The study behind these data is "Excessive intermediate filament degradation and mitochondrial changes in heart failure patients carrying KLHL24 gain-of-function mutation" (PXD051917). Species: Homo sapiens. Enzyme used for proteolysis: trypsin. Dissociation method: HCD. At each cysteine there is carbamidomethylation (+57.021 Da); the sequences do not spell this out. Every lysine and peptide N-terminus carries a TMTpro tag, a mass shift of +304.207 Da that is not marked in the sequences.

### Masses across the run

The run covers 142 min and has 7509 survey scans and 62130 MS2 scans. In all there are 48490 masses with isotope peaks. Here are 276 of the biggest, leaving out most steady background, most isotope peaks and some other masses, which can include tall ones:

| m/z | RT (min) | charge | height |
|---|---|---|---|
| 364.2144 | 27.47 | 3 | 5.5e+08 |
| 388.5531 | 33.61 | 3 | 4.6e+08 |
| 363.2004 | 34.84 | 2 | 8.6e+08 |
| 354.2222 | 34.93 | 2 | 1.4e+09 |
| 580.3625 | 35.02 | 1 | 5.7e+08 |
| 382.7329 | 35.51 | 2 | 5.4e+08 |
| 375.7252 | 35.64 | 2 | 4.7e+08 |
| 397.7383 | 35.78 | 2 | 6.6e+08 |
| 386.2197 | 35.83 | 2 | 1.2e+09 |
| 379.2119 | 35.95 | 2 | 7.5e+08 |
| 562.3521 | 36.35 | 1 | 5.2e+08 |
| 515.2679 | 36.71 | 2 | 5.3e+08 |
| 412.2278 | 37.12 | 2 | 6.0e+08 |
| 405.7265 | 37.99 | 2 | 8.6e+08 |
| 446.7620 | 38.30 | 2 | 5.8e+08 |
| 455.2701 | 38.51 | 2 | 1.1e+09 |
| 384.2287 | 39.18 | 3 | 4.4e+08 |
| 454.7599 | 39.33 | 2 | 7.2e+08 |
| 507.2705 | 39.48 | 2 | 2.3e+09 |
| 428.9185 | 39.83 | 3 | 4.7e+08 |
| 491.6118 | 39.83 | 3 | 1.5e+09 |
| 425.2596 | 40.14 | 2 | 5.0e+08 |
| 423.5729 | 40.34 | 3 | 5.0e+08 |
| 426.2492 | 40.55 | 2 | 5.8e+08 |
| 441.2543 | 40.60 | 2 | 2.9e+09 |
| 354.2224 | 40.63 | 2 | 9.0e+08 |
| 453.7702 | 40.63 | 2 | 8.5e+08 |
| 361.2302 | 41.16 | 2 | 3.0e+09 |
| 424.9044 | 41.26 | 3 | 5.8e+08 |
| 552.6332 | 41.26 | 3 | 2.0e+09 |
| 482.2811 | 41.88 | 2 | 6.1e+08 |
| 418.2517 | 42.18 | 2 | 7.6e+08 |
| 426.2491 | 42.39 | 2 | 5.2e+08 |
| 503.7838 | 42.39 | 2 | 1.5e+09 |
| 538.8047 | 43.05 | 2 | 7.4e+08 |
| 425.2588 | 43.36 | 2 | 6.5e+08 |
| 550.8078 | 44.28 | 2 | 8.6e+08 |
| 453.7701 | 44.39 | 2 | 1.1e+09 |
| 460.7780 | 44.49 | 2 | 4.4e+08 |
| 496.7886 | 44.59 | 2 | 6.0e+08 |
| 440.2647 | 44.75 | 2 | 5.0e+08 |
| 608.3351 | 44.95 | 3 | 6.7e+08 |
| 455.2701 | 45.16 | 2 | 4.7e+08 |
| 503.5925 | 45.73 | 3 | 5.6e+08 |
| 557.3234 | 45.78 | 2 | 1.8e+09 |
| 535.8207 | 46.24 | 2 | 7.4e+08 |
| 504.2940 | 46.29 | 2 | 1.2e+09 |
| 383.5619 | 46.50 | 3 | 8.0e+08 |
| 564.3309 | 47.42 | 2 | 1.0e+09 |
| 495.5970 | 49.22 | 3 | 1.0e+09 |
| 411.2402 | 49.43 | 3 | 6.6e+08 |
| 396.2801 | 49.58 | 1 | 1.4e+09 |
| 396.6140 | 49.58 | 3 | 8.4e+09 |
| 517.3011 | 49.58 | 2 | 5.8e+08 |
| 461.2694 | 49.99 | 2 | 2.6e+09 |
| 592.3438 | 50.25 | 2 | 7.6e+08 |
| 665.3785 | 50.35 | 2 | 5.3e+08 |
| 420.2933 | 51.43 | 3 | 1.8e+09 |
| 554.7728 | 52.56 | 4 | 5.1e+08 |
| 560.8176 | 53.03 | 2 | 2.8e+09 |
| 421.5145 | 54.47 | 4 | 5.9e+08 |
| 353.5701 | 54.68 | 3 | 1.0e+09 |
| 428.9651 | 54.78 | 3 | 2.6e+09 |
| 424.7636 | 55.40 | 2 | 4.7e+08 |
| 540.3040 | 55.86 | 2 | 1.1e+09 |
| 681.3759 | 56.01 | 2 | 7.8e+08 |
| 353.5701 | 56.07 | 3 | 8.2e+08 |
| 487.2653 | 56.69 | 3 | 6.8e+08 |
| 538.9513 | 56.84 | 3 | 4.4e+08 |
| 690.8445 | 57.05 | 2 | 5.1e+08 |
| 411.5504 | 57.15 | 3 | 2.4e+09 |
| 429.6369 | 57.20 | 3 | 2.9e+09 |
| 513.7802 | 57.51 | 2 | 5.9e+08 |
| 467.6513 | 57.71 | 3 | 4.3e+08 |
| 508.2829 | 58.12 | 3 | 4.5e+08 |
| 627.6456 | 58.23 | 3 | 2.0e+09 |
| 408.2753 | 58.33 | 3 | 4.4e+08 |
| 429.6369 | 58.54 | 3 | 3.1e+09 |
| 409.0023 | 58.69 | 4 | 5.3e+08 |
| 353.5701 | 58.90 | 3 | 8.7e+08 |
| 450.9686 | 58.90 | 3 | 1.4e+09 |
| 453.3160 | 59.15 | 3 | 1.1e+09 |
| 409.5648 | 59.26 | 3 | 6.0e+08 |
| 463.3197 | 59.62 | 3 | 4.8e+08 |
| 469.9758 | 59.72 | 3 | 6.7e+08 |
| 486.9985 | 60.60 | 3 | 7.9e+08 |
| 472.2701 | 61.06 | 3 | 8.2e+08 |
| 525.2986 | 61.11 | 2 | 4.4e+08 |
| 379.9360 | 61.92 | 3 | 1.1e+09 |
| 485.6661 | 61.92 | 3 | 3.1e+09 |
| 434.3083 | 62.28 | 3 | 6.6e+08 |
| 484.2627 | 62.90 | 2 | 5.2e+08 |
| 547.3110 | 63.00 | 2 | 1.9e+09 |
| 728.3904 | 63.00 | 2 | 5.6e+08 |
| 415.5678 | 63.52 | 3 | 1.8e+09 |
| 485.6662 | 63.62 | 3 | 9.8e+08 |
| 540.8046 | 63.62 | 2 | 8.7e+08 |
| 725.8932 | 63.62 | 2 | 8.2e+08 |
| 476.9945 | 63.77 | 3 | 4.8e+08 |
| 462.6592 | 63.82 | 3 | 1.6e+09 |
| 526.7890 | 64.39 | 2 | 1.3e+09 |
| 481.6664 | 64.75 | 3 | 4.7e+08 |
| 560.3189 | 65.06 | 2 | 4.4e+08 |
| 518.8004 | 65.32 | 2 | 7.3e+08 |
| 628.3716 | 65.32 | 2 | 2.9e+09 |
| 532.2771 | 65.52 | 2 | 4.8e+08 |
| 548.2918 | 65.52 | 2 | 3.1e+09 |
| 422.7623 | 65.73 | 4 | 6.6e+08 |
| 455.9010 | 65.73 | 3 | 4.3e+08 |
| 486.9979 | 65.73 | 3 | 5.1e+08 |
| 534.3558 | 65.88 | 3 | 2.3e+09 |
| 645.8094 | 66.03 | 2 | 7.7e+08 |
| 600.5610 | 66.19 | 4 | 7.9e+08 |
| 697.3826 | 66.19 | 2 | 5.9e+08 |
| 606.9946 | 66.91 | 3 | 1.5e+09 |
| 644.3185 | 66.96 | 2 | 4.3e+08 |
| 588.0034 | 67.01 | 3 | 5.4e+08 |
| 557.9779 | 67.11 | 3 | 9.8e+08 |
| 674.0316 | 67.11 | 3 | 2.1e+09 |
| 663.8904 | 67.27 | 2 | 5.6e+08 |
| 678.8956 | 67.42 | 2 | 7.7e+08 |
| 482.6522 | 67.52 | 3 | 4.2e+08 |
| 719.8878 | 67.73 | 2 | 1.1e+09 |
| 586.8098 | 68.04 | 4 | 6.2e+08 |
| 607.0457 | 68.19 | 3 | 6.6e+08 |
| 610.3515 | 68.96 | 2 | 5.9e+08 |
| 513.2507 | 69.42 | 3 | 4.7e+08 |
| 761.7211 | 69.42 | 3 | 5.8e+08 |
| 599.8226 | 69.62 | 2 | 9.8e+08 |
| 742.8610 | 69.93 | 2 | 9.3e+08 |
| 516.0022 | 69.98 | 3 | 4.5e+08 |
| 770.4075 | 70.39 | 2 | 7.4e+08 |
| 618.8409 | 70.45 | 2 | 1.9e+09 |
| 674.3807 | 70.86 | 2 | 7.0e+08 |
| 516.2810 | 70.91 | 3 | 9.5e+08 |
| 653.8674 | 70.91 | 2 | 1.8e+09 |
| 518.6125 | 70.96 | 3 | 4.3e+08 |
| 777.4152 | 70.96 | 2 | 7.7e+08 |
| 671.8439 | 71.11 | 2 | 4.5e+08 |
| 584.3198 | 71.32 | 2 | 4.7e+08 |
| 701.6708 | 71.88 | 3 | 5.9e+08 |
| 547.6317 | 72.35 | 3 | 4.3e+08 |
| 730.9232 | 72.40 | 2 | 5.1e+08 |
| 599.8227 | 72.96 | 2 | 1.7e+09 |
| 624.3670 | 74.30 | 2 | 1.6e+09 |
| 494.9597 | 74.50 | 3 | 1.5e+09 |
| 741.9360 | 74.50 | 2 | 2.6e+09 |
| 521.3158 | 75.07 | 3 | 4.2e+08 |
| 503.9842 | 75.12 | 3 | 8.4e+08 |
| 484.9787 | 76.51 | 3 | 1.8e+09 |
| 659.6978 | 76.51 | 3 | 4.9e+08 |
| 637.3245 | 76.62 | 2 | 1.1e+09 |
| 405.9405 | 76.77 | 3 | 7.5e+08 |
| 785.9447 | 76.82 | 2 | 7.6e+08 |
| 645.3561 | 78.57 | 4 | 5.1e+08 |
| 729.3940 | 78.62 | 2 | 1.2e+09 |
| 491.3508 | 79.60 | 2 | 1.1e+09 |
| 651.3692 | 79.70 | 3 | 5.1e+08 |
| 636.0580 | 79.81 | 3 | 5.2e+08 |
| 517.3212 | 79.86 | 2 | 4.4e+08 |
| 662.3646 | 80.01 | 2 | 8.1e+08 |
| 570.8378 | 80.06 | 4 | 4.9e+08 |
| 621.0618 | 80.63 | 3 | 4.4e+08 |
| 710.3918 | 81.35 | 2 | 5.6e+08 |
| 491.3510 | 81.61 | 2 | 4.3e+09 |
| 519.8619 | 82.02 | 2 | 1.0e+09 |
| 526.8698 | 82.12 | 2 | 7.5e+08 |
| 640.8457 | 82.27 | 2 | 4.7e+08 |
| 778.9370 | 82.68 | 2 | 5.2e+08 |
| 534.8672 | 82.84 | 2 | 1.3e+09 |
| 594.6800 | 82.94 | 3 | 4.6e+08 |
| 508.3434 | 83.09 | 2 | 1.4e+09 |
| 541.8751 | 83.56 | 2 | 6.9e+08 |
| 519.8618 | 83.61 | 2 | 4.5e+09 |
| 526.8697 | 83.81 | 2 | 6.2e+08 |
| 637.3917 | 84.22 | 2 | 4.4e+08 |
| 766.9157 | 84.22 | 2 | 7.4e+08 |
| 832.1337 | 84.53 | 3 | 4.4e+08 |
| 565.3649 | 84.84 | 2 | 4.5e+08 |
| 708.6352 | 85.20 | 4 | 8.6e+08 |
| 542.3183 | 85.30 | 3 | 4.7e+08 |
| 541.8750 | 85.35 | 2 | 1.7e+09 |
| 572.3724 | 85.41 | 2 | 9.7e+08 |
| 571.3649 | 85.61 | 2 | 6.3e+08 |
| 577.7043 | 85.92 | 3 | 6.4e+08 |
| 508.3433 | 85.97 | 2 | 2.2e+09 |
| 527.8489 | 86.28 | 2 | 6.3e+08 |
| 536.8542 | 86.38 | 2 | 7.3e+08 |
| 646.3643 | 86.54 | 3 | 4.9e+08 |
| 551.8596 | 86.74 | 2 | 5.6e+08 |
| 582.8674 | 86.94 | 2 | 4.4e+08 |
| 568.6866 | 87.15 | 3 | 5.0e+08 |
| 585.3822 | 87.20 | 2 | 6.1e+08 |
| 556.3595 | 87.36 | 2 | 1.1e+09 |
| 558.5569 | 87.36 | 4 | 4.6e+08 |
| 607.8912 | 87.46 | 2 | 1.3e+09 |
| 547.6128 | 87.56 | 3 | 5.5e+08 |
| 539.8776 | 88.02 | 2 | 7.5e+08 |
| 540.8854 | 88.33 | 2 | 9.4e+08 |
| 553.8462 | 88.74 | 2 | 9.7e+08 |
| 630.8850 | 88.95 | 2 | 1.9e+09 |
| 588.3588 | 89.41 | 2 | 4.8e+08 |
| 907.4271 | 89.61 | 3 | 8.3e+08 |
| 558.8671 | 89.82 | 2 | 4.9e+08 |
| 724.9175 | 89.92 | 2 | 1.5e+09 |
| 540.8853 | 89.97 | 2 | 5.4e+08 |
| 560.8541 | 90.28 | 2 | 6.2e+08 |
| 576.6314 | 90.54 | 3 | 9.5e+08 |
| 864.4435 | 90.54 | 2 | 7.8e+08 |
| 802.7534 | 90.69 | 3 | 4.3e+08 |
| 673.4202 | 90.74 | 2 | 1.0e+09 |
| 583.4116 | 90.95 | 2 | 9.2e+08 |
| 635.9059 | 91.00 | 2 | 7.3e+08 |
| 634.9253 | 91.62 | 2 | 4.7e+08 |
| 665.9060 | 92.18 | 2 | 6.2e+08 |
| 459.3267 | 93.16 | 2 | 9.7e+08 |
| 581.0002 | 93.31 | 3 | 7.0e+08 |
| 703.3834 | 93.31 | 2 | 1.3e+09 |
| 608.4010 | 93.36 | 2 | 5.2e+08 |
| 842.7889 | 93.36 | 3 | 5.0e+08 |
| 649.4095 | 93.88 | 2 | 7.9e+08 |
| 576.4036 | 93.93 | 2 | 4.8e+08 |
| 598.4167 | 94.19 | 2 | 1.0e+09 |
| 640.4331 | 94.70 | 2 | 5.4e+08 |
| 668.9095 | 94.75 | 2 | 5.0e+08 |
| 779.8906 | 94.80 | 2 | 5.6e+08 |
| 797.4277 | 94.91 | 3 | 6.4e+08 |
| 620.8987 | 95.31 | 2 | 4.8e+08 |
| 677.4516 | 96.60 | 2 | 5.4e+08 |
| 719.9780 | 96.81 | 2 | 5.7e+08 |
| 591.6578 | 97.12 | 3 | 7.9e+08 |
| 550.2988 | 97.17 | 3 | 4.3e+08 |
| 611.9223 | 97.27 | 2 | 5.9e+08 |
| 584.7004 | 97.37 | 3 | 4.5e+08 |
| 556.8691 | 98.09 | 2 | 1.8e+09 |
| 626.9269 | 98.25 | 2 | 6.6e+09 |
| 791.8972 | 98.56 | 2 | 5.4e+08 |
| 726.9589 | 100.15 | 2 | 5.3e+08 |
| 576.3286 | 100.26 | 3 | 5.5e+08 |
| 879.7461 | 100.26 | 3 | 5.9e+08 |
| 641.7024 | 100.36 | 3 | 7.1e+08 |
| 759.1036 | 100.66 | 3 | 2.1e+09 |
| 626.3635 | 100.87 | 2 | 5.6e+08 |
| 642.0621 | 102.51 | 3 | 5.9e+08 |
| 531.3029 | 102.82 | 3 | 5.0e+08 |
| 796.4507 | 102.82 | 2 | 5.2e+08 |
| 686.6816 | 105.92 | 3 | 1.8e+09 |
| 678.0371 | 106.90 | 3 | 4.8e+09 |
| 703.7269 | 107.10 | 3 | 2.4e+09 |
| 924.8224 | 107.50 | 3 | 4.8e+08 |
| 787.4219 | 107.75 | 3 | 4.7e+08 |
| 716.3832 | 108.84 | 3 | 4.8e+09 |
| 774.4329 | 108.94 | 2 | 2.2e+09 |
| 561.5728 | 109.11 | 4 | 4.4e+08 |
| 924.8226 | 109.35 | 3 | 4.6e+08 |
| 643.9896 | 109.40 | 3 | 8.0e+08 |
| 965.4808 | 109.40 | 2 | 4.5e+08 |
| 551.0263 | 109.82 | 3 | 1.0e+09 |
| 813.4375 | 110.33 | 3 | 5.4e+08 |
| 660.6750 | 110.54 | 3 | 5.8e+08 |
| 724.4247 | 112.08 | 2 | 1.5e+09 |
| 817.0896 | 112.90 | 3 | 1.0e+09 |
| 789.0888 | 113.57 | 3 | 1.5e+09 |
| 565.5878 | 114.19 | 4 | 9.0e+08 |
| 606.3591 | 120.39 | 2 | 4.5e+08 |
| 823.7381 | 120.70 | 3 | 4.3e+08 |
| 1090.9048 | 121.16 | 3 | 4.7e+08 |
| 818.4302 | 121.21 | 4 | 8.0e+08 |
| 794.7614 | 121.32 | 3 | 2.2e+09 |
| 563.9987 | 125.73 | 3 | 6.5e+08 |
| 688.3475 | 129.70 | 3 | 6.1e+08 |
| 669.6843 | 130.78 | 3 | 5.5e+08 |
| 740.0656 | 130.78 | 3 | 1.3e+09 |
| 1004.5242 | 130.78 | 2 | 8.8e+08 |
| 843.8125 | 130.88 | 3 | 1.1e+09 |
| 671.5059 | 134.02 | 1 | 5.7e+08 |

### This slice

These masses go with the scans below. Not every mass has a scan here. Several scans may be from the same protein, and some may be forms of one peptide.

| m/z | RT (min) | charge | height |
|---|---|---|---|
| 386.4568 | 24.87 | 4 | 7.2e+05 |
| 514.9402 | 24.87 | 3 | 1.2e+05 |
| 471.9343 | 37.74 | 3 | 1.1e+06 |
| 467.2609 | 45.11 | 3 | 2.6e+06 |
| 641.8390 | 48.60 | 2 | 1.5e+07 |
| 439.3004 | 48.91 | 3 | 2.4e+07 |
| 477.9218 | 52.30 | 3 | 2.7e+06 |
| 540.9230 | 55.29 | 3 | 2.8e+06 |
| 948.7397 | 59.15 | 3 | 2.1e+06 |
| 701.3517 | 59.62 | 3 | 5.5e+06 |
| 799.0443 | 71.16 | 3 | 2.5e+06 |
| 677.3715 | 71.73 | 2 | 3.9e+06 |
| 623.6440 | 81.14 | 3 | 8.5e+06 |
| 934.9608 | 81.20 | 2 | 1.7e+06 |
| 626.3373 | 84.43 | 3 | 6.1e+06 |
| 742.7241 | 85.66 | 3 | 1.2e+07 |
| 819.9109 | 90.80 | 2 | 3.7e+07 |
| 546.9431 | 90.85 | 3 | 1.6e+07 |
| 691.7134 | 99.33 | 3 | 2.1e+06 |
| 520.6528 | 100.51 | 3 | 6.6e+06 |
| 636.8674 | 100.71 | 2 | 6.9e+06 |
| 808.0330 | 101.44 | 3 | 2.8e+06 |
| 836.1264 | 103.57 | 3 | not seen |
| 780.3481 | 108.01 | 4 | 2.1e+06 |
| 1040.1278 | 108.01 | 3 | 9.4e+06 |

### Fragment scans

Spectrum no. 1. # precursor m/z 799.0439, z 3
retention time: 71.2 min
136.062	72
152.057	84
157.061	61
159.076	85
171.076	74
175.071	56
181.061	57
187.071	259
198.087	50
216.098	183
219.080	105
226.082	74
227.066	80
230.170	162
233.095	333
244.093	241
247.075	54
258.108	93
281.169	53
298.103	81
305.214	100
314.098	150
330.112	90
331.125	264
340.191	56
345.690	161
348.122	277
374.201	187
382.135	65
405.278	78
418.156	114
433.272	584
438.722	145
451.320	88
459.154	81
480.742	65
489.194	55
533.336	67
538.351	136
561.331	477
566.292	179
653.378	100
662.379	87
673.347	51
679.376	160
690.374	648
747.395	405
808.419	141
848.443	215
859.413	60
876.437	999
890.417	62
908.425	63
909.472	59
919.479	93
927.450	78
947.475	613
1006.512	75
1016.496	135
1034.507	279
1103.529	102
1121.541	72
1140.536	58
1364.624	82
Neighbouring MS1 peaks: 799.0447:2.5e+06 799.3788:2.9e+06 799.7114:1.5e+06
Fragment matches:
ion	m/z
y1+ +K	451.320
y2+ +S	538.351
y3+ +D	653.378
y6+ +GGC	927.450
b2+ +TC	566.292
b3+ +I	679.376
b4+ +E	808.419
b5+ +T	909.472
b7+ +CA	1140.536
intact tag	305.214
Sequence: TCIETCAVNN[Deamidated]GGCDSK [fair, 75%]; else TCIETCAVN[Deamidated]NGGCDSK [speculative, 15%]

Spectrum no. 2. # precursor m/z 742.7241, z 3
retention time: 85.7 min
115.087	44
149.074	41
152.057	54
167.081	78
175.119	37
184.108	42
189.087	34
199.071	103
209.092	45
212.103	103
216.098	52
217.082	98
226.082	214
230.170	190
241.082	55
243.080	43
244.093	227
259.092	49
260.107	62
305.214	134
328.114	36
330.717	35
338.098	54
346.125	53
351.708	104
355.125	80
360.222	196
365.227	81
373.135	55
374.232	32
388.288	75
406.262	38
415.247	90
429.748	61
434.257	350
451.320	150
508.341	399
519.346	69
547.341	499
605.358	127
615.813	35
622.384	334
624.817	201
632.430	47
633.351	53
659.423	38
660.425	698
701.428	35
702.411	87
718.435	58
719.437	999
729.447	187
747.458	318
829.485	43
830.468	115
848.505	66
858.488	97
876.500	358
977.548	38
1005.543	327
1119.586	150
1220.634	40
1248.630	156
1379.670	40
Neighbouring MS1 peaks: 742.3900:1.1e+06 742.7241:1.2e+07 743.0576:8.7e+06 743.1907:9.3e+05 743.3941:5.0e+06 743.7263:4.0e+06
Fragment matches:
ion	m/z
y1+ +K	451.320
y2+ +G	508.341
y3+ +N	622.384
y4+ +P	719.437
y4++	360.222
b1+ +E	434.257
b2+ +I	547.341
b3+ +L	660.425
b4+ +S	747.458
b5+ +E	876.500
b6+ +E	1005.543
b7+ +N	1119.586
b8+ +E	1248.630
b9+ +M	1379.670
y3-NH3+	605.358
y4-H2O+	701.428
y4-NH3+	702.411
y4-NH3++	351.708
y5-NH3+	830.468
b4-H2O+	729.447
b5-H2O+	858.488
a1+	406.262
a2+	519.346
a3+	632.430
a5+	848.505
a6+	977.548
a8+	1220.634
int(PN-CO)	184.108
int(SE-CO)	189.087
int(SE-H2O)	199.071
int(PN)	212.103
int(EN-CO)	216.098
int(SE)	217.082
int(EN-H2O)	226.082
int(EE-H2O)	241.082
int(EN)	244.093
int(EE)	259.092
int(MQ)	260.107
int(SEE-H2O)	328.114
int(SEE)	346.125
int(EEN-H2O)	355.125
int(EEN)	373.135
intact tag	305.214
Sequence: EILSEENEMQPNGK [firm, 99%]

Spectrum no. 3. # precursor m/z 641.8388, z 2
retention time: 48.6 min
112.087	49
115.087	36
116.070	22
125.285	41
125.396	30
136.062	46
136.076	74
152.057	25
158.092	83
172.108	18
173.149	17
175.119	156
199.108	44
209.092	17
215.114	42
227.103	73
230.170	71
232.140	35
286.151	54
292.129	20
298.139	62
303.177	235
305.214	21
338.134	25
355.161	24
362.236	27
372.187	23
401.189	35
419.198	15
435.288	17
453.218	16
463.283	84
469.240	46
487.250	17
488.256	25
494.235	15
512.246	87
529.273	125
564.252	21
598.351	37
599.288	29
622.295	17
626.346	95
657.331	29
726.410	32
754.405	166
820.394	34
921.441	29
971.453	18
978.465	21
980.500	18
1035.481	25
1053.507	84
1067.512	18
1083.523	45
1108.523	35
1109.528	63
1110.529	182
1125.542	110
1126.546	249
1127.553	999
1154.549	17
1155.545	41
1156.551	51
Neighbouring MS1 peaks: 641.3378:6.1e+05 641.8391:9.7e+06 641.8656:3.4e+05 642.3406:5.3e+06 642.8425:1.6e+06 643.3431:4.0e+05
Fragment matches:
ion	m/z
y1+ +R	175.119
y2+ +G	232.140
y3+ +A	303.177
y5+ +PE	529.273
y6+ +Q	657.331
y7+ +Y	820.394
y8+ +T	921.441
b1+ +G	362.236
b2+ +T	463.283
b3+ +Y	626.346
b4+ +Q	754.405
b6+ +PE	980.500
y1-NH3+	158.092
y2-NH3+	215.114
y3-NH3+	286.151
y5-NH3+	512.246
a2+	435.288
a3+	598.351
a4+	726.410
int(PEA)	298.139
int(QPE)	355.161
R-NH3 immonium	112.087
Y immonium	136.076
intact tag	305.214
Sequence: GTYQPEAGR [firm, 99%]

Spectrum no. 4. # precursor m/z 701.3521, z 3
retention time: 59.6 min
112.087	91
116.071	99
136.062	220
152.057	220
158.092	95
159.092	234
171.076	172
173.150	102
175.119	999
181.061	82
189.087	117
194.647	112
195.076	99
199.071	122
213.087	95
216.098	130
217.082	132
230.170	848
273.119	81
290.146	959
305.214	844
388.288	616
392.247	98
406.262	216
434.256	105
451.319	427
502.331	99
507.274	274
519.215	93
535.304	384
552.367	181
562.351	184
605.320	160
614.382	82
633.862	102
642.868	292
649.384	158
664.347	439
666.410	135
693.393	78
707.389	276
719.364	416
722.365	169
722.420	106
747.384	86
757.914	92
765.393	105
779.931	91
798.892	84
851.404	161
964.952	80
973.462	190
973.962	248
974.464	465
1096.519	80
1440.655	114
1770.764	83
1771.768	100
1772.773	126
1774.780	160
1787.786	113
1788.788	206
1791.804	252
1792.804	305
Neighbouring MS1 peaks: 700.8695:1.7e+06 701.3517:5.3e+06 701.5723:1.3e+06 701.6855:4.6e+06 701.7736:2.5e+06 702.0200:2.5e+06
Fragment matches:
ion	m/z
y1+ +R	175.119
y2+ +D	290.146
y4+ +ND	519.215
b1+ +S	392.247
b2+ +D	507.274
b4+ +TN	722.365
b5+ +E	851.404
y1-NH3+	158.092
y2-NH3+	273.119
R-NH3 immonium	112.087
W immonium	159.092
intact tag	305.214
Sequence: SDTNEWNKNDDR [firm, 99%]

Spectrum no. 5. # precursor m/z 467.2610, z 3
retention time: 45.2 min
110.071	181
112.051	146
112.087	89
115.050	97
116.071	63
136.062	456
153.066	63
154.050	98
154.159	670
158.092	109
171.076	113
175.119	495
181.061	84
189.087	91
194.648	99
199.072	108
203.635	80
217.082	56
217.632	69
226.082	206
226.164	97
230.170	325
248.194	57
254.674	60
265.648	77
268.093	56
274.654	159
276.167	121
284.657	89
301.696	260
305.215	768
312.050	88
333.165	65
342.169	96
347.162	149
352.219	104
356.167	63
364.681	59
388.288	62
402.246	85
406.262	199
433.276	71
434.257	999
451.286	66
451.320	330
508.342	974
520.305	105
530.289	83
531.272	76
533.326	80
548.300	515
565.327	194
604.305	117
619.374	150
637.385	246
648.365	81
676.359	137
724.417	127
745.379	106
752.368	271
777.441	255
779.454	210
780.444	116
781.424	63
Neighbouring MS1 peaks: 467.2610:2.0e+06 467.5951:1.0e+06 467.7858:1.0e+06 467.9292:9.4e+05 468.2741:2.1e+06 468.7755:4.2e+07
Fragment matches:
ion	m/z
y1+ +K	451.320
y1++	226.164
y2+ +G	508.342
y2++	254.674
y3+ +E	637.385
y4+ +S	724.417
b1+ +E	434.257
b2+ +N	548.300
b3+ +Q	676.359
y3-H2O+	619.374
b2-H2O+	530.289
b2-NH3+	531.272
b4-H2O+	745.379
a1+	406.262
a2+	520.305
a3+	648.365
intact tag	305.215
Sequence: ENQSEGK [firm, 99%]

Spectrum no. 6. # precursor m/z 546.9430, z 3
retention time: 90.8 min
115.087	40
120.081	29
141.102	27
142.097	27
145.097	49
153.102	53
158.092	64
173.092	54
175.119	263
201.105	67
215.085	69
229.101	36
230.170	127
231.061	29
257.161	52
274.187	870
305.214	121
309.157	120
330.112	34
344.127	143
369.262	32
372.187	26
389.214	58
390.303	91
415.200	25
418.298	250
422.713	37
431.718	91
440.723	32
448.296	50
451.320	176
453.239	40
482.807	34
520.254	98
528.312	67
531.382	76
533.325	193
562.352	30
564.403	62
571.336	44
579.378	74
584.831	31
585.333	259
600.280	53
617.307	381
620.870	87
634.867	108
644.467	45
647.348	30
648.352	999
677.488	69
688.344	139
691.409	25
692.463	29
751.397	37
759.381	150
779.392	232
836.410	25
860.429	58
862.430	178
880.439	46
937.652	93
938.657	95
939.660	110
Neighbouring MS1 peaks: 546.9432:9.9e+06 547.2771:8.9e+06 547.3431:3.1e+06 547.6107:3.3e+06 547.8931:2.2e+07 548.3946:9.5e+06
Fragment matches:
ion	m/z
y1+ +R	175.119
y2+ +V	274.187
y3+ +D	389.214
y4+ +M	520.254
y5+ +P	617.307
y5++	309.157
y6+ +A	688.344
y7+ +A	759.381
y8+ +T	860.429
b1+ +I	418.298
b2+ +D	533.325
b3+ +D	648.352
b4+ +M	779.392
b5+ +T	880.439
y1-NH3+	158.092
y2-NH3+	257.161
y3-NH3+	372.187
y5-NH3+	600.280
b5-H2O+	862.430
a1+	390.303
a4+	751.397
int(TA-CO)	145.097
int(TA)	173.092
int(PM-CO)	201.105
int(PM)	229.101
int(DD)	231.061
int(PMD)	344.127
intact tag	305.214
Sequence: IDDMTAAPMDVR [firm, 99%]

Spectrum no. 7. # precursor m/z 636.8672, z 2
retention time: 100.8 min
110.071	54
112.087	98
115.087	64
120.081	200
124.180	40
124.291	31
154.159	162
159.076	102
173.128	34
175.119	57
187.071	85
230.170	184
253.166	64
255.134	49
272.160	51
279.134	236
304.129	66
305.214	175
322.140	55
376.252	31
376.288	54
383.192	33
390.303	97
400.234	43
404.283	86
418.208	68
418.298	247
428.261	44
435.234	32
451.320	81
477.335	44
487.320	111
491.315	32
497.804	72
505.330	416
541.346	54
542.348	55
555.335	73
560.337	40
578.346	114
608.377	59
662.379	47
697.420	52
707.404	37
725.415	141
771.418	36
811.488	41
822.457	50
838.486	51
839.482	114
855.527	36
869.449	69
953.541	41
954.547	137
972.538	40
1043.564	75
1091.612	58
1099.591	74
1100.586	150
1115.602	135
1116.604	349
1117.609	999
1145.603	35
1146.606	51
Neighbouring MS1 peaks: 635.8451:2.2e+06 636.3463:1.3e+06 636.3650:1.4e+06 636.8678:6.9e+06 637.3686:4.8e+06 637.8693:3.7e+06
Fragment matches:
ion	m/z
y2+ +PY	279.134
y3+ +R	435.234
y7+	869.449
b1+ +V	404.283
b2+ +S	491.315
b3+ +S	578.346
b4+ +F	725.415
b6++ +LR	497.804
y3-NH3+	418.208
b3-H2O+	560.337
b4-H2O+	707.404
a1+	376.288
a4+	697.420
R-NH3 immonium	112.087
F immonium	120.081
intact tag	305.214
Sequence: VSSFLRPY [firm, 99%]

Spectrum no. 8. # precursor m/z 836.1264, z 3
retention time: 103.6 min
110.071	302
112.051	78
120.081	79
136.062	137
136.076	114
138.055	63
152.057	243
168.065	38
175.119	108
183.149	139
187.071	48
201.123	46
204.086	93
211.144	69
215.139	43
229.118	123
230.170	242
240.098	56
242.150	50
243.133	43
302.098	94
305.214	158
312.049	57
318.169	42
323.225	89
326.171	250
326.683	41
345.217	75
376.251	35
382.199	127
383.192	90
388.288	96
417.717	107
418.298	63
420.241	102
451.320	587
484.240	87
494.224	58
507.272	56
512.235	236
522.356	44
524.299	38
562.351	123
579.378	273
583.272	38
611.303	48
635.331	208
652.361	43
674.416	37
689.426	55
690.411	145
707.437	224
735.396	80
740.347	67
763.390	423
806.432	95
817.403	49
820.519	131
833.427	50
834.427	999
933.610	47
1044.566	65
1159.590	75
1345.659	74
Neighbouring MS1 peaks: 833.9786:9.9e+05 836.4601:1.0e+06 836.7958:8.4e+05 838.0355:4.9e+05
Fragment matches:
ion	m/z
y1+ +K	451.320
y2+ +Q	579.378
y3+ +Q	707.437
y4+ +L	820.519
y5+ +L	933.610
b1+ +D	420.241
b2+ +S	507.272
b3+ +Q	635.331
b4+ +Q	763.390
b5+ +A	834.427
b7+ +PL	1044.566
b8+ +D	1159.590
b10+ +GE	1345.659
y2-NH3+	562.351
y3-H2O+	689.426
y3-NH3+	690.411
b5-NH3+	817.403
a4+	735.396
a5+	806.432
int(PL-CO)	183.149
int(GE)	187.071
int(LD-CO)	201.123
int(PL)	211.144
int(EL-CO)	215.139
int(LD)	229.118
int(LQ)	242.150
int(EL)	243.133
int(DGE)	302.098
int(PLD)	326.171
int(PLDG)	383.192
int(PLDGE)	512.235
int(PLDGEV)	611.303
intact tag	305.214
Sequence: DSQQAPLDGEVELLQQK [firm, 99%]

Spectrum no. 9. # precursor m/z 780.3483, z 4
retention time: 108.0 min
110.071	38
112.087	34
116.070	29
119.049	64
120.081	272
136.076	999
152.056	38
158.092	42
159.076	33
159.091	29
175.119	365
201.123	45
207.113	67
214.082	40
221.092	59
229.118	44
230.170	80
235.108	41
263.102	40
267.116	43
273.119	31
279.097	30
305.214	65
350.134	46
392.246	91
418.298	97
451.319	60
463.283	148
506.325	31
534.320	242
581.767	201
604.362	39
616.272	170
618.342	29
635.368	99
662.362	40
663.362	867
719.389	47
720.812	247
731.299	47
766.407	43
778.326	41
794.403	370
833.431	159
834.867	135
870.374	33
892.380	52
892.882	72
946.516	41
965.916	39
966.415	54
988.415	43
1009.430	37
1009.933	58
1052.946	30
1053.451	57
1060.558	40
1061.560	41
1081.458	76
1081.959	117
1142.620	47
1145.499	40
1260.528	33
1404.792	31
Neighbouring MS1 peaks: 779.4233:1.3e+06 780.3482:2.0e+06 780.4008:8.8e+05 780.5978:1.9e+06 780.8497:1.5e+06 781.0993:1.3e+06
Fragment matches:
ion	m/z
y1+ +R	175.119
y4+ +YYD	616.272
y5+ +D	731.299
y8++ +FQR	581.767
y10++ +YD	720.812
y11++ +D	778.326
y12++ +L	834.867
y13++ +D	892.380
y14++ +F	965.916
y15++ +S	1009.430
y16++ +S	1052.946
y17++ +G	1081.458
b1+ +S	392.246
b2+ +A	463.283
b3+ +A	534.320
b4+ +E	663.362
b5+ +M	794.403
y1-NH3+	158.092
y2-NH3+	273.119
y6-NH3+	870.374
y8-NH3+	1145.499
y9-NH3+	1260.528
a3+	506.325
a4+	635.368
a5+	766.407
int(DL-CO)	201.123
int(SF-CO)	207.113
int(YG)	221.092
int(DL)	229.118
int(SF)	235.108
int(FD)	263.102
int(DY)	279.097
int(SFD)	350.134
R-NH3 immonium	112.087
F immonium	120.081
Y immonium	136.076
intact tag	305.214
y13++ iso1	892.882
y14++ iso1	966.415
y15++ iso1	1009.933
y16++ iso1	1053.451
y17++ iso1	1081.959
Sequence: SAAEMYGSSFDLDYDFQRDYYDR [firm, 99%]

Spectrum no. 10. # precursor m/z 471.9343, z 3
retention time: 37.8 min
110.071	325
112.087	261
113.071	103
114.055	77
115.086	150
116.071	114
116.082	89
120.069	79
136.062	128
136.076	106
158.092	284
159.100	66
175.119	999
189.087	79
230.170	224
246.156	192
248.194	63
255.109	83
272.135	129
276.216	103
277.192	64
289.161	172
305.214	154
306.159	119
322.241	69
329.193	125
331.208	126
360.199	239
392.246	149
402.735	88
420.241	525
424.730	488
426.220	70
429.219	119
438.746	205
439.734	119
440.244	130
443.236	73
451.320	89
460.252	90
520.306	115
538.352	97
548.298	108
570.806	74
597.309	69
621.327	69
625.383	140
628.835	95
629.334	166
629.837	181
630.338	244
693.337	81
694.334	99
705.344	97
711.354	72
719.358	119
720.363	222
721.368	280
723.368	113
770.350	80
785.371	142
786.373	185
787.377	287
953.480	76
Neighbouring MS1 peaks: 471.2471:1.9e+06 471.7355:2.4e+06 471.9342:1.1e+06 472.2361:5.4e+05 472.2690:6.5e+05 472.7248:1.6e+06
Fragment matches: none made
Sequence: no reliable match

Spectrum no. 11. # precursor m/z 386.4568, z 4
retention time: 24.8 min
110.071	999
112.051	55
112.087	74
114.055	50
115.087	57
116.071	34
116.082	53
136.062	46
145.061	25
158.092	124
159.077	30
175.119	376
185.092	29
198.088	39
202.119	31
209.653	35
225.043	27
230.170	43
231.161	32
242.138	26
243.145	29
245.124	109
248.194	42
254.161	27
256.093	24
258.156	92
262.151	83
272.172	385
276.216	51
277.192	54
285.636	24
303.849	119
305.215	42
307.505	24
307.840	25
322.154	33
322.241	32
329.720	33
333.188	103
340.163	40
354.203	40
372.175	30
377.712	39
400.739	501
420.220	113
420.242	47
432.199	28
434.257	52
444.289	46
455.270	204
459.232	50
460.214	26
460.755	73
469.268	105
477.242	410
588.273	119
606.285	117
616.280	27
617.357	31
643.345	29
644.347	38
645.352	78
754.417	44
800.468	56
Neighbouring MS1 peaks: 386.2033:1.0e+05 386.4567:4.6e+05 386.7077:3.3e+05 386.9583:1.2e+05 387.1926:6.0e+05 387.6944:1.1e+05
Fragment matches:
ion	m/z
y1+ +R	175.119
y2+ +S	262.151
y3+ +A	333.188
y4+ +S	420.220
y5+ +G	477.242
y6+ +E	606.285
y7++ +H	372.175
b1++ +R	231.161
b5+	800.468
b5++	400.739
b6++ +H	469.268
y1-NH3+	158.092
y2-NH3+	245.124
y5-H2O+	459.232
y5-NH3+	460.214
y6-H2O+	588.273
b6-NH3++	460.755
int(GS)	145.061
int(SA)	159.077
int(PGAN)	340.163
H immonium	110.071
R-NH3 immonium	112.087
intact tag	305.215
Sequence: RPGANHEGSASR [firm, 99%]

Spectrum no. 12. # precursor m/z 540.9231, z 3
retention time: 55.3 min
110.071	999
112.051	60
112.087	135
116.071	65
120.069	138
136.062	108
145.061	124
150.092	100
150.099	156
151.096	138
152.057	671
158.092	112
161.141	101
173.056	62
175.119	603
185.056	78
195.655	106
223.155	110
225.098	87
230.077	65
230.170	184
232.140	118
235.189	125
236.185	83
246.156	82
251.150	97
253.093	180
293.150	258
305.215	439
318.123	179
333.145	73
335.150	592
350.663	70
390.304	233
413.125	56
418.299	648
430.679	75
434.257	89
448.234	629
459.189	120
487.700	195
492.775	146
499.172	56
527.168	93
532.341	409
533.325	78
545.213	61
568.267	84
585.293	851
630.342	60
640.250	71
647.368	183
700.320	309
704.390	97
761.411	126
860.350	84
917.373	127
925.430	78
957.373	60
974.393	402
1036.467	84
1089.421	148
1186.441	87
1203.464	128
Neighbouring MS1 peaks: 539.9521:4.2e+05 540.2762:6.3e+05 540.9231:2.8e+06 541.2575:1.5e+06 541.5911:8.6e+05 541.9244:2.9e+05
Fragment matches:
ion	m/z
y1+ +R	175.119
y2+ +C	335.150
y3+ +I	448.234
y4+ +H	585.293
y4++	293.150
y5+ +D	700.320
y5++	350.663
y6+ +C	860.350
y6++	430.679
y7+ +G	917.373
y7++	459.189
y8+ +G	974.393
y8++	487.700
y9+ +N[Deamidated]	1089.421
y9++	545.213
y10+ +N	1203.464
b1+ +L	418.299
b2+ +N	532.341
b3+ +N[Deamidated]	647.368
b4+ +G	704.390
b5+ +G	761.411
b7+ +CD	1036.467
y1-NH3+	158.092
y2-NH3+	318.123
y4-NH3+	568.267
y8-NH3+	957.373
y10-NH3+	1186.441
b3-NH3+	630.342
a1+	390.304
int(N[Deamidated]G-CO)	145.061
int(N[Deamidated]G)	173.056
int(HI-CO)	223.155
int(DH-CO)	225.098
int(NN[Deamidated])	230.077
int(HI)	251.150
int(DH)	253.093
int(CDH)	413.125
H immonium	110.071
R-NH3 immonium	112.087
intact tag	305.215
Sequence: LNN[Deamidated]GGCDHICR [firm, 99%]

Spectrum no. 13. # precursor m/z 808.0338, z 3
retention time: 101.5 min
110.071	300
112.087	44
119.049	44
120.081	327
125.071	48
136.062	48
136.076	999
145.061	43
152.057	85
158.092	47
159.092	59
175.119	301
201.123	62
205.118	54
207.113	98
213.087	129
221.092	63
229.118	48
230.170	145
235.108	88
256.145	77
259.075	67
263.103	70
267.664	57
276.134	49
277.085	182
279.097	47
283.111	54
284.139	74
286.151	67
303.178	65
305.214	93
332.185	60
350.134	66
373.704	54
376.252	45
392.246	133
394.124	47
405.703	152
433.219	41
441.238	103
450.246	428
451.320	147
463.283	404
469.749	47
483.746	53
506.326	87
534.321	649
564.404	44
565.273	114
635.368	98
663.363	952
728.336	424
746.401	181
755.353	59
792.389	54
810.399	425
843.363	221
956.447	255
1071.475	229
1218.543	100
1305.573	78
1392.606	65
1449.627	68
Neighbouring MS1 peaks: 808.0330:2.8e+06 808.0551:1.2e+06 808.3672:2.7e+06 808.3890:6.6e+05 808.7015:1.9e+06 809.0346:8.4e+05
Relative to scan 9, this peptide measures about 696.28 Da lighter. The peaks in common include scan 9's b1+, b2+, b3+, b4+ and y1+.
Fragment matches:
ion	m/z
y1+ +R	175.119
y2+ +Q	303.178
y3+ +F	450.246
y4+ +D	565.273
y5+ +Y	728.336
y6+ +D	843.363
y7+ +L	956.447
y8+ +D	1071.475
y9+ +F	1218.543
y10+ +S	1305.573
y11+ +S	1392.606
y12+ +G	1449.627
b1+ +S	392.246
b2+ +A	463.283
b3+ +A	534.321
b4+ +E	663.363
b5+ +M[Oxidation]	810.399
y1-NH3+	158.092
y2-NH3+	286.151
y3-NH3+	433.219
b5-CH4SO+	746.401
b5-H2O+	792.389
a3+	506.326
a4+	635.368
int(GS)	145.061
int(DL-CO)	201.123
int(SF-CO)	207.113
int(YG)	221.092
int(DL)	229.118
int(SF)	235.108
int(EM[Oxidation]-H2O)	259.075
int(FD)	263.103
int(FQ)	276.134
int(EM[Oxidation])	277.085
int(DY)	279.097
int(SFD)	350.134
int(DYD)	394.124
R-NH3 immonium	112.087
F immonium	120.081
Y immonium	136.076
intact tag	305.214
Sequence: SAAEM[Oxidation]YGSSFDLDYDFQR [firm, 99%]

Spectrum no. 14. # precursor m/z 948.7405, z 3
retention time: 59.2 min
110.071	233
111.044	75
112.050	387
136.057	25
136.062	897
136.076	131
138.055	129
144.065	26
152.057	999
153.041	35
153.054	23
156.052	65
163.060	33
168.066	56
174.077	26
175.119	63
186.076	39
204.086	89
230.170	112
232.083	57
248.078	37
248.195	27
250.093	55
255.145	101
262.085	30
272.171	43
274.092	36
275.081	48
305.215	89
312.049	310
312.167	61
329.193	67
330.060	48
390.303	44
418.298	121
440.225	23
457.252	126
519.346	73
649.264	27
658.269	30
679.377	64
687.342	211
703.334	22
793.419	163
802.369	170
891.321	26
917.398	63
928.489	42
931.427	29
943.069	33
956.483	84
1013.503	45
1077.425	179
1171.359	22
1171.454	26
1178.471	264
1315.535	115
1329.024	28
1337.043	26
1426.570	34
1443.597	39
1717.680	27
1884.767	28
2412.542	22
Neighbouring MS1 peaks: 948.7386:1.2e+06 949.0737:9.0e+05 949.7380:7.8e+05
Fragment matches:
ion	m/z
y1+ +R	175.119
y2+ +P	272.171
y3+ +G	329.193
y4+ +Q	457.252
y6+ +TE	687.342
y7+ +D	802.369
y8+ +D	917.398
y9+ +C	1077.425
y10+ +T	1178.471
y11+ +H	1315.535
y11++	658.269
y12+ +Q	1443.597
b1+ +L	418.298
b2+ +T	519.346
b3+ +C	679.377
b4+ +N	793.419
b5+ +Y	956.483
b6+ +G	1013.503
y2-NH3+	255.145
y3-NH3+	312.167
y4-NH3+	440.225
y11-H2O++	649.264
y12-NH3+	1426.570
a1+	390.303
a5+	928.489
precursor-NH3+++	943.069
int(GGC)	275.081
H immonium	110.071
Y immonium	136.076
intact tag	305.215
Sequence: LTCNYGNGGCQHTCDDTEQGPR [firm, 99%]

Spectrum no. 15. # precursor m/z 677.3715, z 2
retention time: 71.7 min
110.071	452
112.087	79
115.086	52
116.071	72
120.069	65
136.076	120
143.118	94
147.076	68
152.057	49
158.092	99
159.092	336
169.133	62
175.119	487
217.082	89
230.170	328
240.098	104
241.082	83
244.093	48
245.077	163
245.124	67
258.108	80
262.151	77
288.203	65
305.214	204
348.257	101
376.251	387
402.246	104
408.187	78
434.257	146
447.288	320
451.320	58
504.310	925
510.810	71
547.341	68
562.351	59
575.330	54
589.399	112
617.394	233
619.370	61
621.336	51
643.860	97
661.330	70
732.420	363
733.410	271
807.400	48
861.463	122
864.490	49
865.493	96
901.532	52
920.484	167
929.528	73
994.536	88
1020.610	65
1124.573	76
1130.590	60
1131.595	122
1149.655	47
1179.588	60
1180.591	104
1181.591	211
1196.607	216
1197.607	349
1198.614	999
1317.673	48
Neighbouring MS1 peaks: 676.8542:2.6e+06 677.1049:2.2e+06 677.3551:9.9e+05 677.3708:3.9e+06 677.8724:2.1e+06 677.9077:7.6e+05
Fragment matches:
ion	m/z
y1+ +R	175.119
y2+ +S	262.151
y5+ +PVY	621.336
y7+ +EG	807.400
y8+ +L	920.484
b1+ +E	434.257
b2+ +L	547.341
b4+ +EG	733.410
b6+ +PV	929.528
y1-NH3+	158.092
y2-NH3+	245.124
y3-NH3+	408.187
y6-NH3+	661.330
a6+	901.532
R-NH3 immonium	112.087
Y immonium	136.076
intact tag	305.214
Sequence: ELEGPVYSR [firm, 99%]
Probable co-eluting peptide: AAGIDEQENWHEGKENIR (4+, m/z 676.85): y2+ 288.203, y3+ 402.246, b2+ 447.288, b3+ 504.310, b4+ 617.394, b5+ 732.420, b6+ 861.463, y6+ 1020.610, y7+ 1149.655

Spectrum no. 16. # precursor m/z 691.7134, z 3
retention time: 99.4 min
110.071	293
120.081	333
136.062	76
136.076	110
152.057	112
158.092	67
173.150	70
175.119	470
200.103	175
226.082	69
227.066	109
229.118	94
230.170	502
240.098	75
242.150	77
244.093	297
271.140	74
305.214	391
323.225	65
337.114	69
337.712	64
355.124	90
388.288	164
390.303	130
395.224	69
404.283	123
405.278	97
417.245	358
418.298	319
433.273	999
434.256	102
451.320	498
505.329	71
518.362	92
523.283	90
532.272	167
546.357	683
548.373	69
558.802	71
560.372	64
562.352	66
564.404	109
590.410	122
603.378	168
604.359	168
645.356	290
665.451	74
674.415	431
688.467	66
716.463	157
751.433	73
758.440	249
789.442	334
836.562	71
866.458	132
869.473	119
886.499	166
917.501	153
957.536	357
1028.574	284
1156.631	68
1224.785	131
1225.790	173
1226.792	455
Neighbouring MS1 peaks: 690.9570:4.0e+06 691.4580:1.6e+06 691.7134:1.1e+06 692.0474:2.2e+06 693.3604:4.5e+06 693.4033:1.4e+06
Fragment matches:
ion	m/z
y1+ +R	175.119
y3+ +LE	417.245
y4+ +D	532.272
y5+ +L	645.356
y6+ +I	758.440
y7+ +Q	886.499
y8+ +A	957.536
y9+ +A	1028.574
y10+ +Q	1156.631
b1+ +Q	433.273
b2+ +L	546.357
b3+ +Q	674.415
b4+ +D	789.442
b5+ +Q	917.501
y1-NH3+	158.092
y7-NH3+	869.473
a1+	405.278
a2+	518.362
int(QA)	200.103
int(LD)	229.118
int(LQ)	242.150
int(QD)	244.093
int(QAA)	271.140
intact tag	305.214
Sequence: QLQDQQAAQILDLER [firm, 99%]

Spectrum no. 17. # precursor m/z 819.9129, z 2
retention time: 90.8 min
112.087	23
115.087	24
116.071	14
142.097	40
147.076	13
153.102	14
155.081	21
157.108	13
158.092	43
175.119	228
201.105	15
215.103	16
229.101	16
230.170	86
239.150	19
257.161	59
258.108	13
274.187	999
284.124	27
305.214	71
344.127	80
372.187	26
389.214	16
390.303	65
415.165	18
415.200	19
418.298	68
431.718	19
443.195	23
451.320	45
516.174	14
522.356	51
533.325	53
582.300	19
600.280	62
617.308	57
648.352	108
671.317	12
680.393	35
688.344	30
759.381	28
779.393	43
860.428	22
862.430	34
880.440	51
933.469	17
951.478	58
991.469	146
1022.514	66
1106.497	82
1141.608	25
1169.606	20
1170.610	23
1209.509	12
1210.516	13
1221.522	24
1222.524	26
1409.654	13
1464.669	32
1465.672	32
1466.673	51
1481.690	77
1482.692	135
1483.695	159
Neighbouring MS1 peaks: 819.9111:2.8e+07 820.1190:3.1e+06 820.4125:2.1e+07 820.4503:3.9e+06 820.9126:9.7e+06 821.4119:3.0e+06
The same neutral mass as scan 6, in a different charge state and at about the same time. Shared peaks include that scan's b5+, y1+, y2+, y3+, y5+, y6+, y7+ and y8+.
Fragment matches:
ion	m/z
y1+ +R	175.119
y2+ +V	274.187
y3+ +D	389.214
y5+ +PM	617.308
y6+ +A	688.344
y7+ +A	759.381
y8+ +T	860.428
y9+ +M	991.469
y10+ +D	1106.497
y11+ +D	1221.522
b1+ +I	418.298
b2+ +D	533.325
b3+ +D	648.352
b4+ +M	779.393
b5+ +T	880.440
b6+ +A	951.478
b7+ +A	1022.514
y1-H2O+	157.108
y1-NH3+	158.092
y2-NH3+	257.161
y3-NH3+	372.187
y5-NH3+	600.280
y6-NH3+	671.317
b5-H2O+	862.430
b6-H2O+	933.469
a1+	390.303
int(PM-CO)	201.105
int(DV)	215.103
int(PM)	229.101
int(PMD)	344.127
int(APMD)	415.165
int(PMDV)	443.195
R-NH3 immonium	112.087
intact tag	305.214
y11+ iso1	1222.524
Sequence: IDDMTAAPMDVR [firm, 99%]

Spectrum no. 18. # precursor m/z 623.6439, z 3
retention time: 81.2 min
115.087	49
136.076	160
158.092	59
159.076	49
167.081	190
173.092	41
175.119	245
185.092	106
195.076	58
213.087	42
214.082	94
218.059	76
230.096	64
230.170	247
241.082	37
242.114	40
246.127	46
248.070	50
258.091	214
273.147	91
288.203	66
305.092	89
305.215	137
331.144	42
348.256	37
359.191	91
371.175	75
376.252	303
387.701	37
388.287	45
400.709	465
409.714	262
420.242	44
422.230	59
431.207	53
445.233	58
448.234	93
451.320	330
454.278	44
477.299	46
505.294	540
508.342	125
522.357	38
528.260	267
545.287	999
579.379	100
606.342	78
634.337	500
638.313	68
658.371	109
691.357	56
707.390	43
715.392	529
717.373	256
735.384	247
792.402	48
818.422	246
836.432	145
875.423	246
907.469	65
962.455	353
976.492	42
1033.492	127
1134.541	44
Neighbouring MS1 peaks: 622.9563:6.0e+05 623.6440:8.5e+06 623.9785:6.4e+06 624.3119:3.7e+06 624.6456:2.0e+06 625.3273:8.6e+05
Fragment matches:
ion	m/z
y1+ +R	175.119
y2+ +L	288.203
y3+ +C	448.234
y4+ +P	545.287
y4++	273.147
y5+ +L	658.371
y6+ +G	715.392
y7+ +C	875.423
y8+ +S	962.455
y9+ +A	1033.492
y10+ +T	1134.541
b1+ +A	376.252
b2+ +E	505.294
b3+ +E	634.337
b4+ +T	735.384
b5+ +T	836.432
b6+ +A	907.469
y1-NH3+	158.092
y3-NH3+	431.207
y4-NH3+	528.260
b4-H2O+	717.373
b5-H2O+	818.422
b7-H2O+	976.492
a1+	348.256
a2+	477.299
a3+	606.342
a4+	707.390
int(AS)	159.076
int(TA)	173.092
int(CG)	218.059
int(PC-CO)	230.096
int(SC)	248.070
int(PC)	258.091
int(SCG)	305.092
int(CGL)	331.144
int(LPC)	371.175
intact tag	305.215
Sequence: AEETTASCGLPCLR [firm, 99%]

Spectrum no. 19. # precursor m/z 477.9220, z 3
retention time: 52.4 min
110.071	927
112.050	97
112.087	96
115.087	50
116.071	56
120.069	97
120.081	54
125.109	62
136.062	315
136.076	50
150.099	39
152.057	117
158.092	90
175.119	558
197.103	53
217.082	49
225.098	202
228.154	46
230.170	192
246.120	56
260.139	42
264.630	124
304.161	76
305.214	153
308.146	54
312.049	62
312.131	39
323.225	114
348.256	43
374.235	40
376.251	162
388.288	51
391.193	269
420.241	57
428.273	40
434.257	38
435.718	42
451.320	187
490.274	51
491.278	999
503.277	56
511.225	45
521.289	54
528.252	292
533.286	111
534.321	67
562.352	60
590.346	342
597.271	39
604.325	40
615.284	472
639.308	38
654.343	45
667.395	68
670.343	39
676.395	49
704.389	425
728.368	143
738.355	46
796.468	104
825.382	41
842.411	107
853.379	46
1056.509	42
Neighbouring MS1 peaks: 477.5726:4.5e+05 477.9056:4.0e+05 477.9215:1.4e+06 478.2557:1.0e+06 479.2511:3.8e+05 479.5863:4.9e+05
Fragment matches:
ion	m/z
y1+ +R	175.119
y2+ +E	304.161
y3+ +S	391.193
y4+ +H	528.252
y4++	264.630
y5+ +S	615.284
y5++	308.146
y6+ +L	728.368
y7+ +N	842.411
y9+ +DV	1056.509
b1+ +A	376.251
b2+ +D	491.278
b3+ +V	590.346
b4+ +N	704.389
b7++ +LSH	521.289
y1-NH3+	158.092
y4-NH3+	511.225
y5-H2O+	597.271
y7-NH3+	825.382
a1+	348.256
a3+	562.352
a4+	676.395
int(SH-CO)	197.103
int(SE)	217.082
int(SH)	225.098
int(SHS)	312.131
H immonium	110.071
R-NH3 immonium	112.087
intact tag	305.214
Sequence: ADVNLSHSER [firm, 99%]

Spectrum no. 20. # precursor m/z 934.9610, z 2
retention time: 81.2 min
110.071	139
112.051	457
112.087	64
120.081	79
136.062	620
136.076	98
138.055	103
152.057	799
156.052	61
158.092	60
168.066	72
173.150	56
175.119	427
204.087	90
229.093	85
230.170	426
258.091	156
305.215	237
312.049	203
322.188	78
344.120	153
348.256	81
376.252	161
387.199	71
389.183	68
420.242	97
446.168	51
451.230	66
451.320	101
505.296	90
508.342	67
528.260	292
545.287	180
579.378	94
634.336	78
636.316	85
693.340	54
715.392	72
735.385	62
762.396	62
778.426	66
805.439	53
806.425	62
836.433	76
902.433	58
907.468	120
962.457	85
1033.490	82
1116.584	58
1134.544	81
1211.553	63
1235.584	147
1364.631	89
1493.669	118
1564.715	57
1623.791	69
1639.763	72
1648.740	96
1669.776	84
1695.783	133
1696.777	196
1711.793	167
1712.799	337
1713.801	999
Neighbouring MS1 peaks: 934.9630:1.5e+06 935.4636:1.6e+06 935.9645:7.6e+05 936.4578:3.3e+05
Same neutral mass as scan 18, in a different charge state and at about the same time. The peaks in common include scan 18's b5+, b6+, y1+, y4+, y6+, y8+, y9+ and y10+.
Fragment matches:
ion	m/z
y1+ +R	175.119
y4+ +PCL	545.287
y6+ +GL	715.392
y8+ +SC	962.457
y9+ +A	1033.490
y10+ +T	1134.544
y11+ +T	1235.584
y12+ +E	1364.631
y13+ +E	1493.669
b1+ +A	376.252
b2+ +E	505.296
b3+ +E	634.336
b4+ +T	735.385
b5+ +T	836.433
b6+ +A	907.468
b9+ +SCG	1211.553
y1-NH3+	158.092
y4-NH3+	528.260
a1+	348.256
R-NH3 immonium	112.087
intact tag	305.215
Sequence: AEETTASCGLPCLR [firm, 99%]

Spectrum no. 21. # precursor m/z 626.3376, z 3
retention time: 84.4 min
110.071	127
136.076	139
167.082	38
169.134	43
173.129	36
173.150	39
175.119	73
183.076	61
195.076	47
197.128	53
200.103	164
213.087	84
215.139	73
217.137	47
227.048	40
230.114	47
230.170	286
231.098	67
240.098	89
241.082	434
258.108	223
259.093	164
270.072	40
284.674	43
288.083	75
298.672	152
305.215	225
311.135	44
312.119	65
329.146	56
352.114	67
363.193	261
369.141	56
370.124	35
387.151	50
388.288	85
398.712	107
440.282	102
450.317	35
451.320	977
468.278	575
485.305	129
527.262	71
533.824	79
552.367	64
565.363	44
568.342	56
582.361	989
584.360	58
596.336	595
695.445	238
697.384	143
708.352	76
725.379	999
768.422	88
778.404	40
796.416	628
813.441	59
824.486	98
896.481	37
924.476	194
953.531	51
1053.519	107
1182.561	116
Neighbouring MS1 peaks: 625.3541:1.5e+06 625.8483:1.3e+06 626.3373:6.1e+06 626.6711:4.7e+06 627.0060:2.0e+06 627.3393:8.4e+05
Fragment matches:
ion	m/z
y1+ +K	451.320
y2+ +M	582.361
y3+ +I	695.445
y4+ +E	824.486
y5+ +E	953.531
b1+ +Y	468.278
b2+ +Q	596.336
b3+ +E	725.379
b4+ +A	796.416
b5+ +Q	924.476
b6+ +E	1053.519
b7+ +E	1182.561
b3-NH3+	708.352
b4-H2O+	778.404
a1+	440.282
a2+	568.342
a3+	697.384
a4+	768.422
a5+	896.481
int(AQ)	200.103
int(QE-CO)	230.114
int(EE-CO)	231.098
int(QE-H2O)	240.098
int(EE-H2O)	241.082
int(QE)	258.108
int(EE)	259.093
int(QEA-H2O)	311.135
int(QEA)	329.146
int(QEE-H2O)	369.141
int(QEE)	387.151
Y immonium	136.076
intact tag	305.215
Sequence: YQEAQEEIMK [firm, 99%]

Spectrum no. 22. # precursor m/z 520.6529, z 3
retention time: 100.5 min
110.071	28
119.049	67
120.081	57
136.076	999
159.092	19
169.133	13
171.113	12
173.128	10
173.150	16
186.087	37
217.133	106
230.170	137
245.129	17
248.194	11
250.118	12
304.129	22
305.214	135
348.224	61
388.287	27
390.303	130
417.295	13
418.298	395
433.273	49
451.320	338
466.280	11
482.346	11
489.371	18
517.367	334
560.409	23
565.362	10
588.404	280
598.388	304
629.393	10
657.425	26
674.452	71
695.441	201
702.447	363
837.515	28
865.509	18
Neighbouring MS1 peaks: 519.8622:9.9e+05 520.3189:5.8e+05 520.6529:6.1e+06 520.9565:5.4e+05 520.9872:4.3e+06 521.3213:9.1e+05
Fragment matches: none made
Sequence: unidentified

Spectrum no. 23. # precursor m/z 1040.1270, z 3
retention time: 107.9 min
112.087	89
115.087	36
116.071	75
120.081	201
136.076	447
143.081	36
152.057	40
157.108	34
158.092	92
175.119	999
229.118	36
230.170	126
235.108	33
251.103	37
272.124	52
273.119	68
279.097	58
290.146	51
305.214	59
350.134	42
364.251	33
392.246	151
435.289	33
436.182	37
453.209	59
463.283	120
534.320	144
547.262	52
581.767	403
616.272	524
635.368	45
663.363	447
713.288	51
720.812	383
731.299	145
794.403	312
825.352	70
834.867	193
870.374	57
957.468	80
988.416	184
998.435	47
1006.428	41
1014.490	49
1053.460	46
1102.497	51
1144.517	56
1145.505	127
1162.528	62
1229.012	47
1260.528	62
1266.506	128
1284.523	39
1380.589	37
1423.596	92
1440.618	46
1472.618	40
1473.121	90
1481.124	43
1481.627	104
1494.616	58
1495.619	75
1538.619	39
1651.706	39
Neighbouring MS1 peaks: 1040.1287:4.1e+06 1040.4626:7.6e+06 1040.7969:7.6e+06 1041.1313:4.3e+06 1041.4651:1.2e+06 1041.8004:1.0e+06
The same neutral mass as scan 9, at another charge and at about the same time. The peaks in common include that scan's b4+, b5+, y1+, y4+, y5+, y8++, y10++ and y12++.
Fragment matches:
ion	m/z
y1+ +R	175.119
y2+ +D	290.146
y3+ +Y	453.209
y4+ +Y	616.272
y5+ +D	731.299
y8+ +FQR	1162.528
y8++	581.767
y10+ +YD	1440.618
y10++	720.812
y12++ +LD	834.867
b1+ +S	392.246
b2+ +A	463.283
b3+ +A	534.320
b4+ +E	663.363
b5+ +M	794.403
b6+ +Y	957.468
b7+ +G	1014.490
y1-H2O+	157.108
y1-NH3+	158.092
y2-NH3+	273.119
y3-NH3+	436.182
y5-H2O+	713.288
y6-NH3+	870.374
y7-NH3+	998.435
y8-H2O+	1144.517
y8-NH3+	1145.505
y9-NH3+	1260.528
y10-NH3+	1423.596
y11-NH3+	1538.619
y12-NH3+	1651.706
y20-NH3++	1284.523
a1+	364.251
a2+	435.289
a4+	635.368
int(AA-CO)	115.087
int(AA)	143.081
int(DL)	229.118
int(SF)	235.108
int(DY-CO)	251.103
int(AAE)	272.124
int(DY)	279.097
int(SFD)	350.134
int(DFQR)	547.262
R-NH3 immonium	112.087
F immonium	120.081
Y immonium	136.076
intact tag	305.214
Sequence: SAAEMYGSSFDLDYDFQRDYYDR [firm, 99%]

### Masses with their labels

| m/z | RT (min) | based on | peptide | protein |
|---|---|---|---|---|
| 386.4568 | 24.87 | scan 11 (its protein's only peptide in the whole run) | RPGANHEGSASR | SLC39A1 (rests on one peptide) |
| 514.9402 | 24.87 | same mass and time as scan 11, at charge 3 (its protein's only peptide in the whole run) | RPGANHEGSASR | SLC39A1 (rests on one peptide) |
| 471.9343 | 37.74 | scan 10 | unassigned | - |
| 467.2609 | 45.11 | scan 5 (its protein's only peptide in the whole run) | ENQSEGK | VPS4A (rests on one peptide) |
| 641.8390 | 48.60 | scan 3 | GTYQPEAGR | SCUBE3 |
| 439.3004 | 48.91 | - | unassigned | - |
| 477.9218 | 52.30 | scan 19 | ADVNLSHSER | PCNT |
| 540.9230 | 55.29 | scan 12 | LNN[Deamidated]GGCDHICR | SCUBE3 |
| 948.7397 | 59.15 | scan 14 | LTCNYGNGGCQHTCDDTEQGPR | SCUBE3 |
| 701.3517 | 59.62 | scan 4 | SDTNEWNKNDDR | RAI14 |
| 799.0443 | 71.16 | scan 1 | TCIETCAVNN[Deamidated]GGCDSK (uncertain) | SCUBE3 |
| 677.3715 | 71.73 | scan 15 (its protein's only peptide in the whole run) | ELEGPVYSR | SRGAP2 (rests on one peptide) |
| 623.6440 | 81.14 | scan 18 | AEETTASCGLPCLR | SCUBE3 |
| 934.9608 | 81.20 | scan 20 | AEETTASCGLPCLR | SCUBE3 |
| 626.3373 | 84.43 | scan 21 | YQEAQEEIMK | RAI14 |
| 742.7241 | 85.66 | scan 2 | EILSEENEMQPNGK | ACSL4 |
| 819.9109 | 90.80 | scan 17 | IDDMTAAPMDVR | RPA2 |
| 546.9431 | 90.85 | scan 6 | IDDMTAAPMDVR | RPA2 |
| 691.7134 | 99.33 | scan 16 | QLQDQQAAQILDLER | PCNT |
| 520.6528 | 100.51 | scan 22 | unassigned | - |
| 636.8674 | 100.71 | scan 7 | VSSFLRPY | SCUBE3 |
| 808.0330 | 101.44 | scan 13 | SAAEM[Oxidation]YGSSFDLDYDFQR | HNRNPC |
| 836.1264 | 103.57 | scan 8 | DSQQAPLDGEVELLQQK | PCNT |
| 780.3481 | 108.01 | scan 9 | SAAEMYGSSFDLDYDFQRDYYDR | HNRNPC |
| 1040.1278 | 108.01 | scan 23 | SAAEMYGSSFDLDYDFQRDYYDR | HNRNPC |

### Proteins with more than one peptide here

- Scans 1, 3, 7, 12, 14, 18 and 20: 6 peptides of Signal peptide, CUB and EGF-like domain-containing protein 3 (SCUBE3, Q8IX30). These scans cover residues 199-220, 235-250, 283-293, 560-573, 712-720 and 985-992 of its 993 residues.
- Scans 4 and 21: 2 peptides of Ankycorbin (RAI14, Q9P0K7). These scans cover residues 11-22 and 601-610 of its 980 residues.
- Scans 8, 16 and 19: 3 peptides of Pericentrin (PCNT, O95613). These scans cover residues 798-812, 1146-1155 and 1519-1535 of its 3336 residues.
- Scans 9, 13 and 23: 2 peptides of Isoform C1 of Heterogeneous nuclear ribonucleoproteins C1/C2 (HNRNPC, P07910-2). These scans cover residues 100-122 of its 293 residues.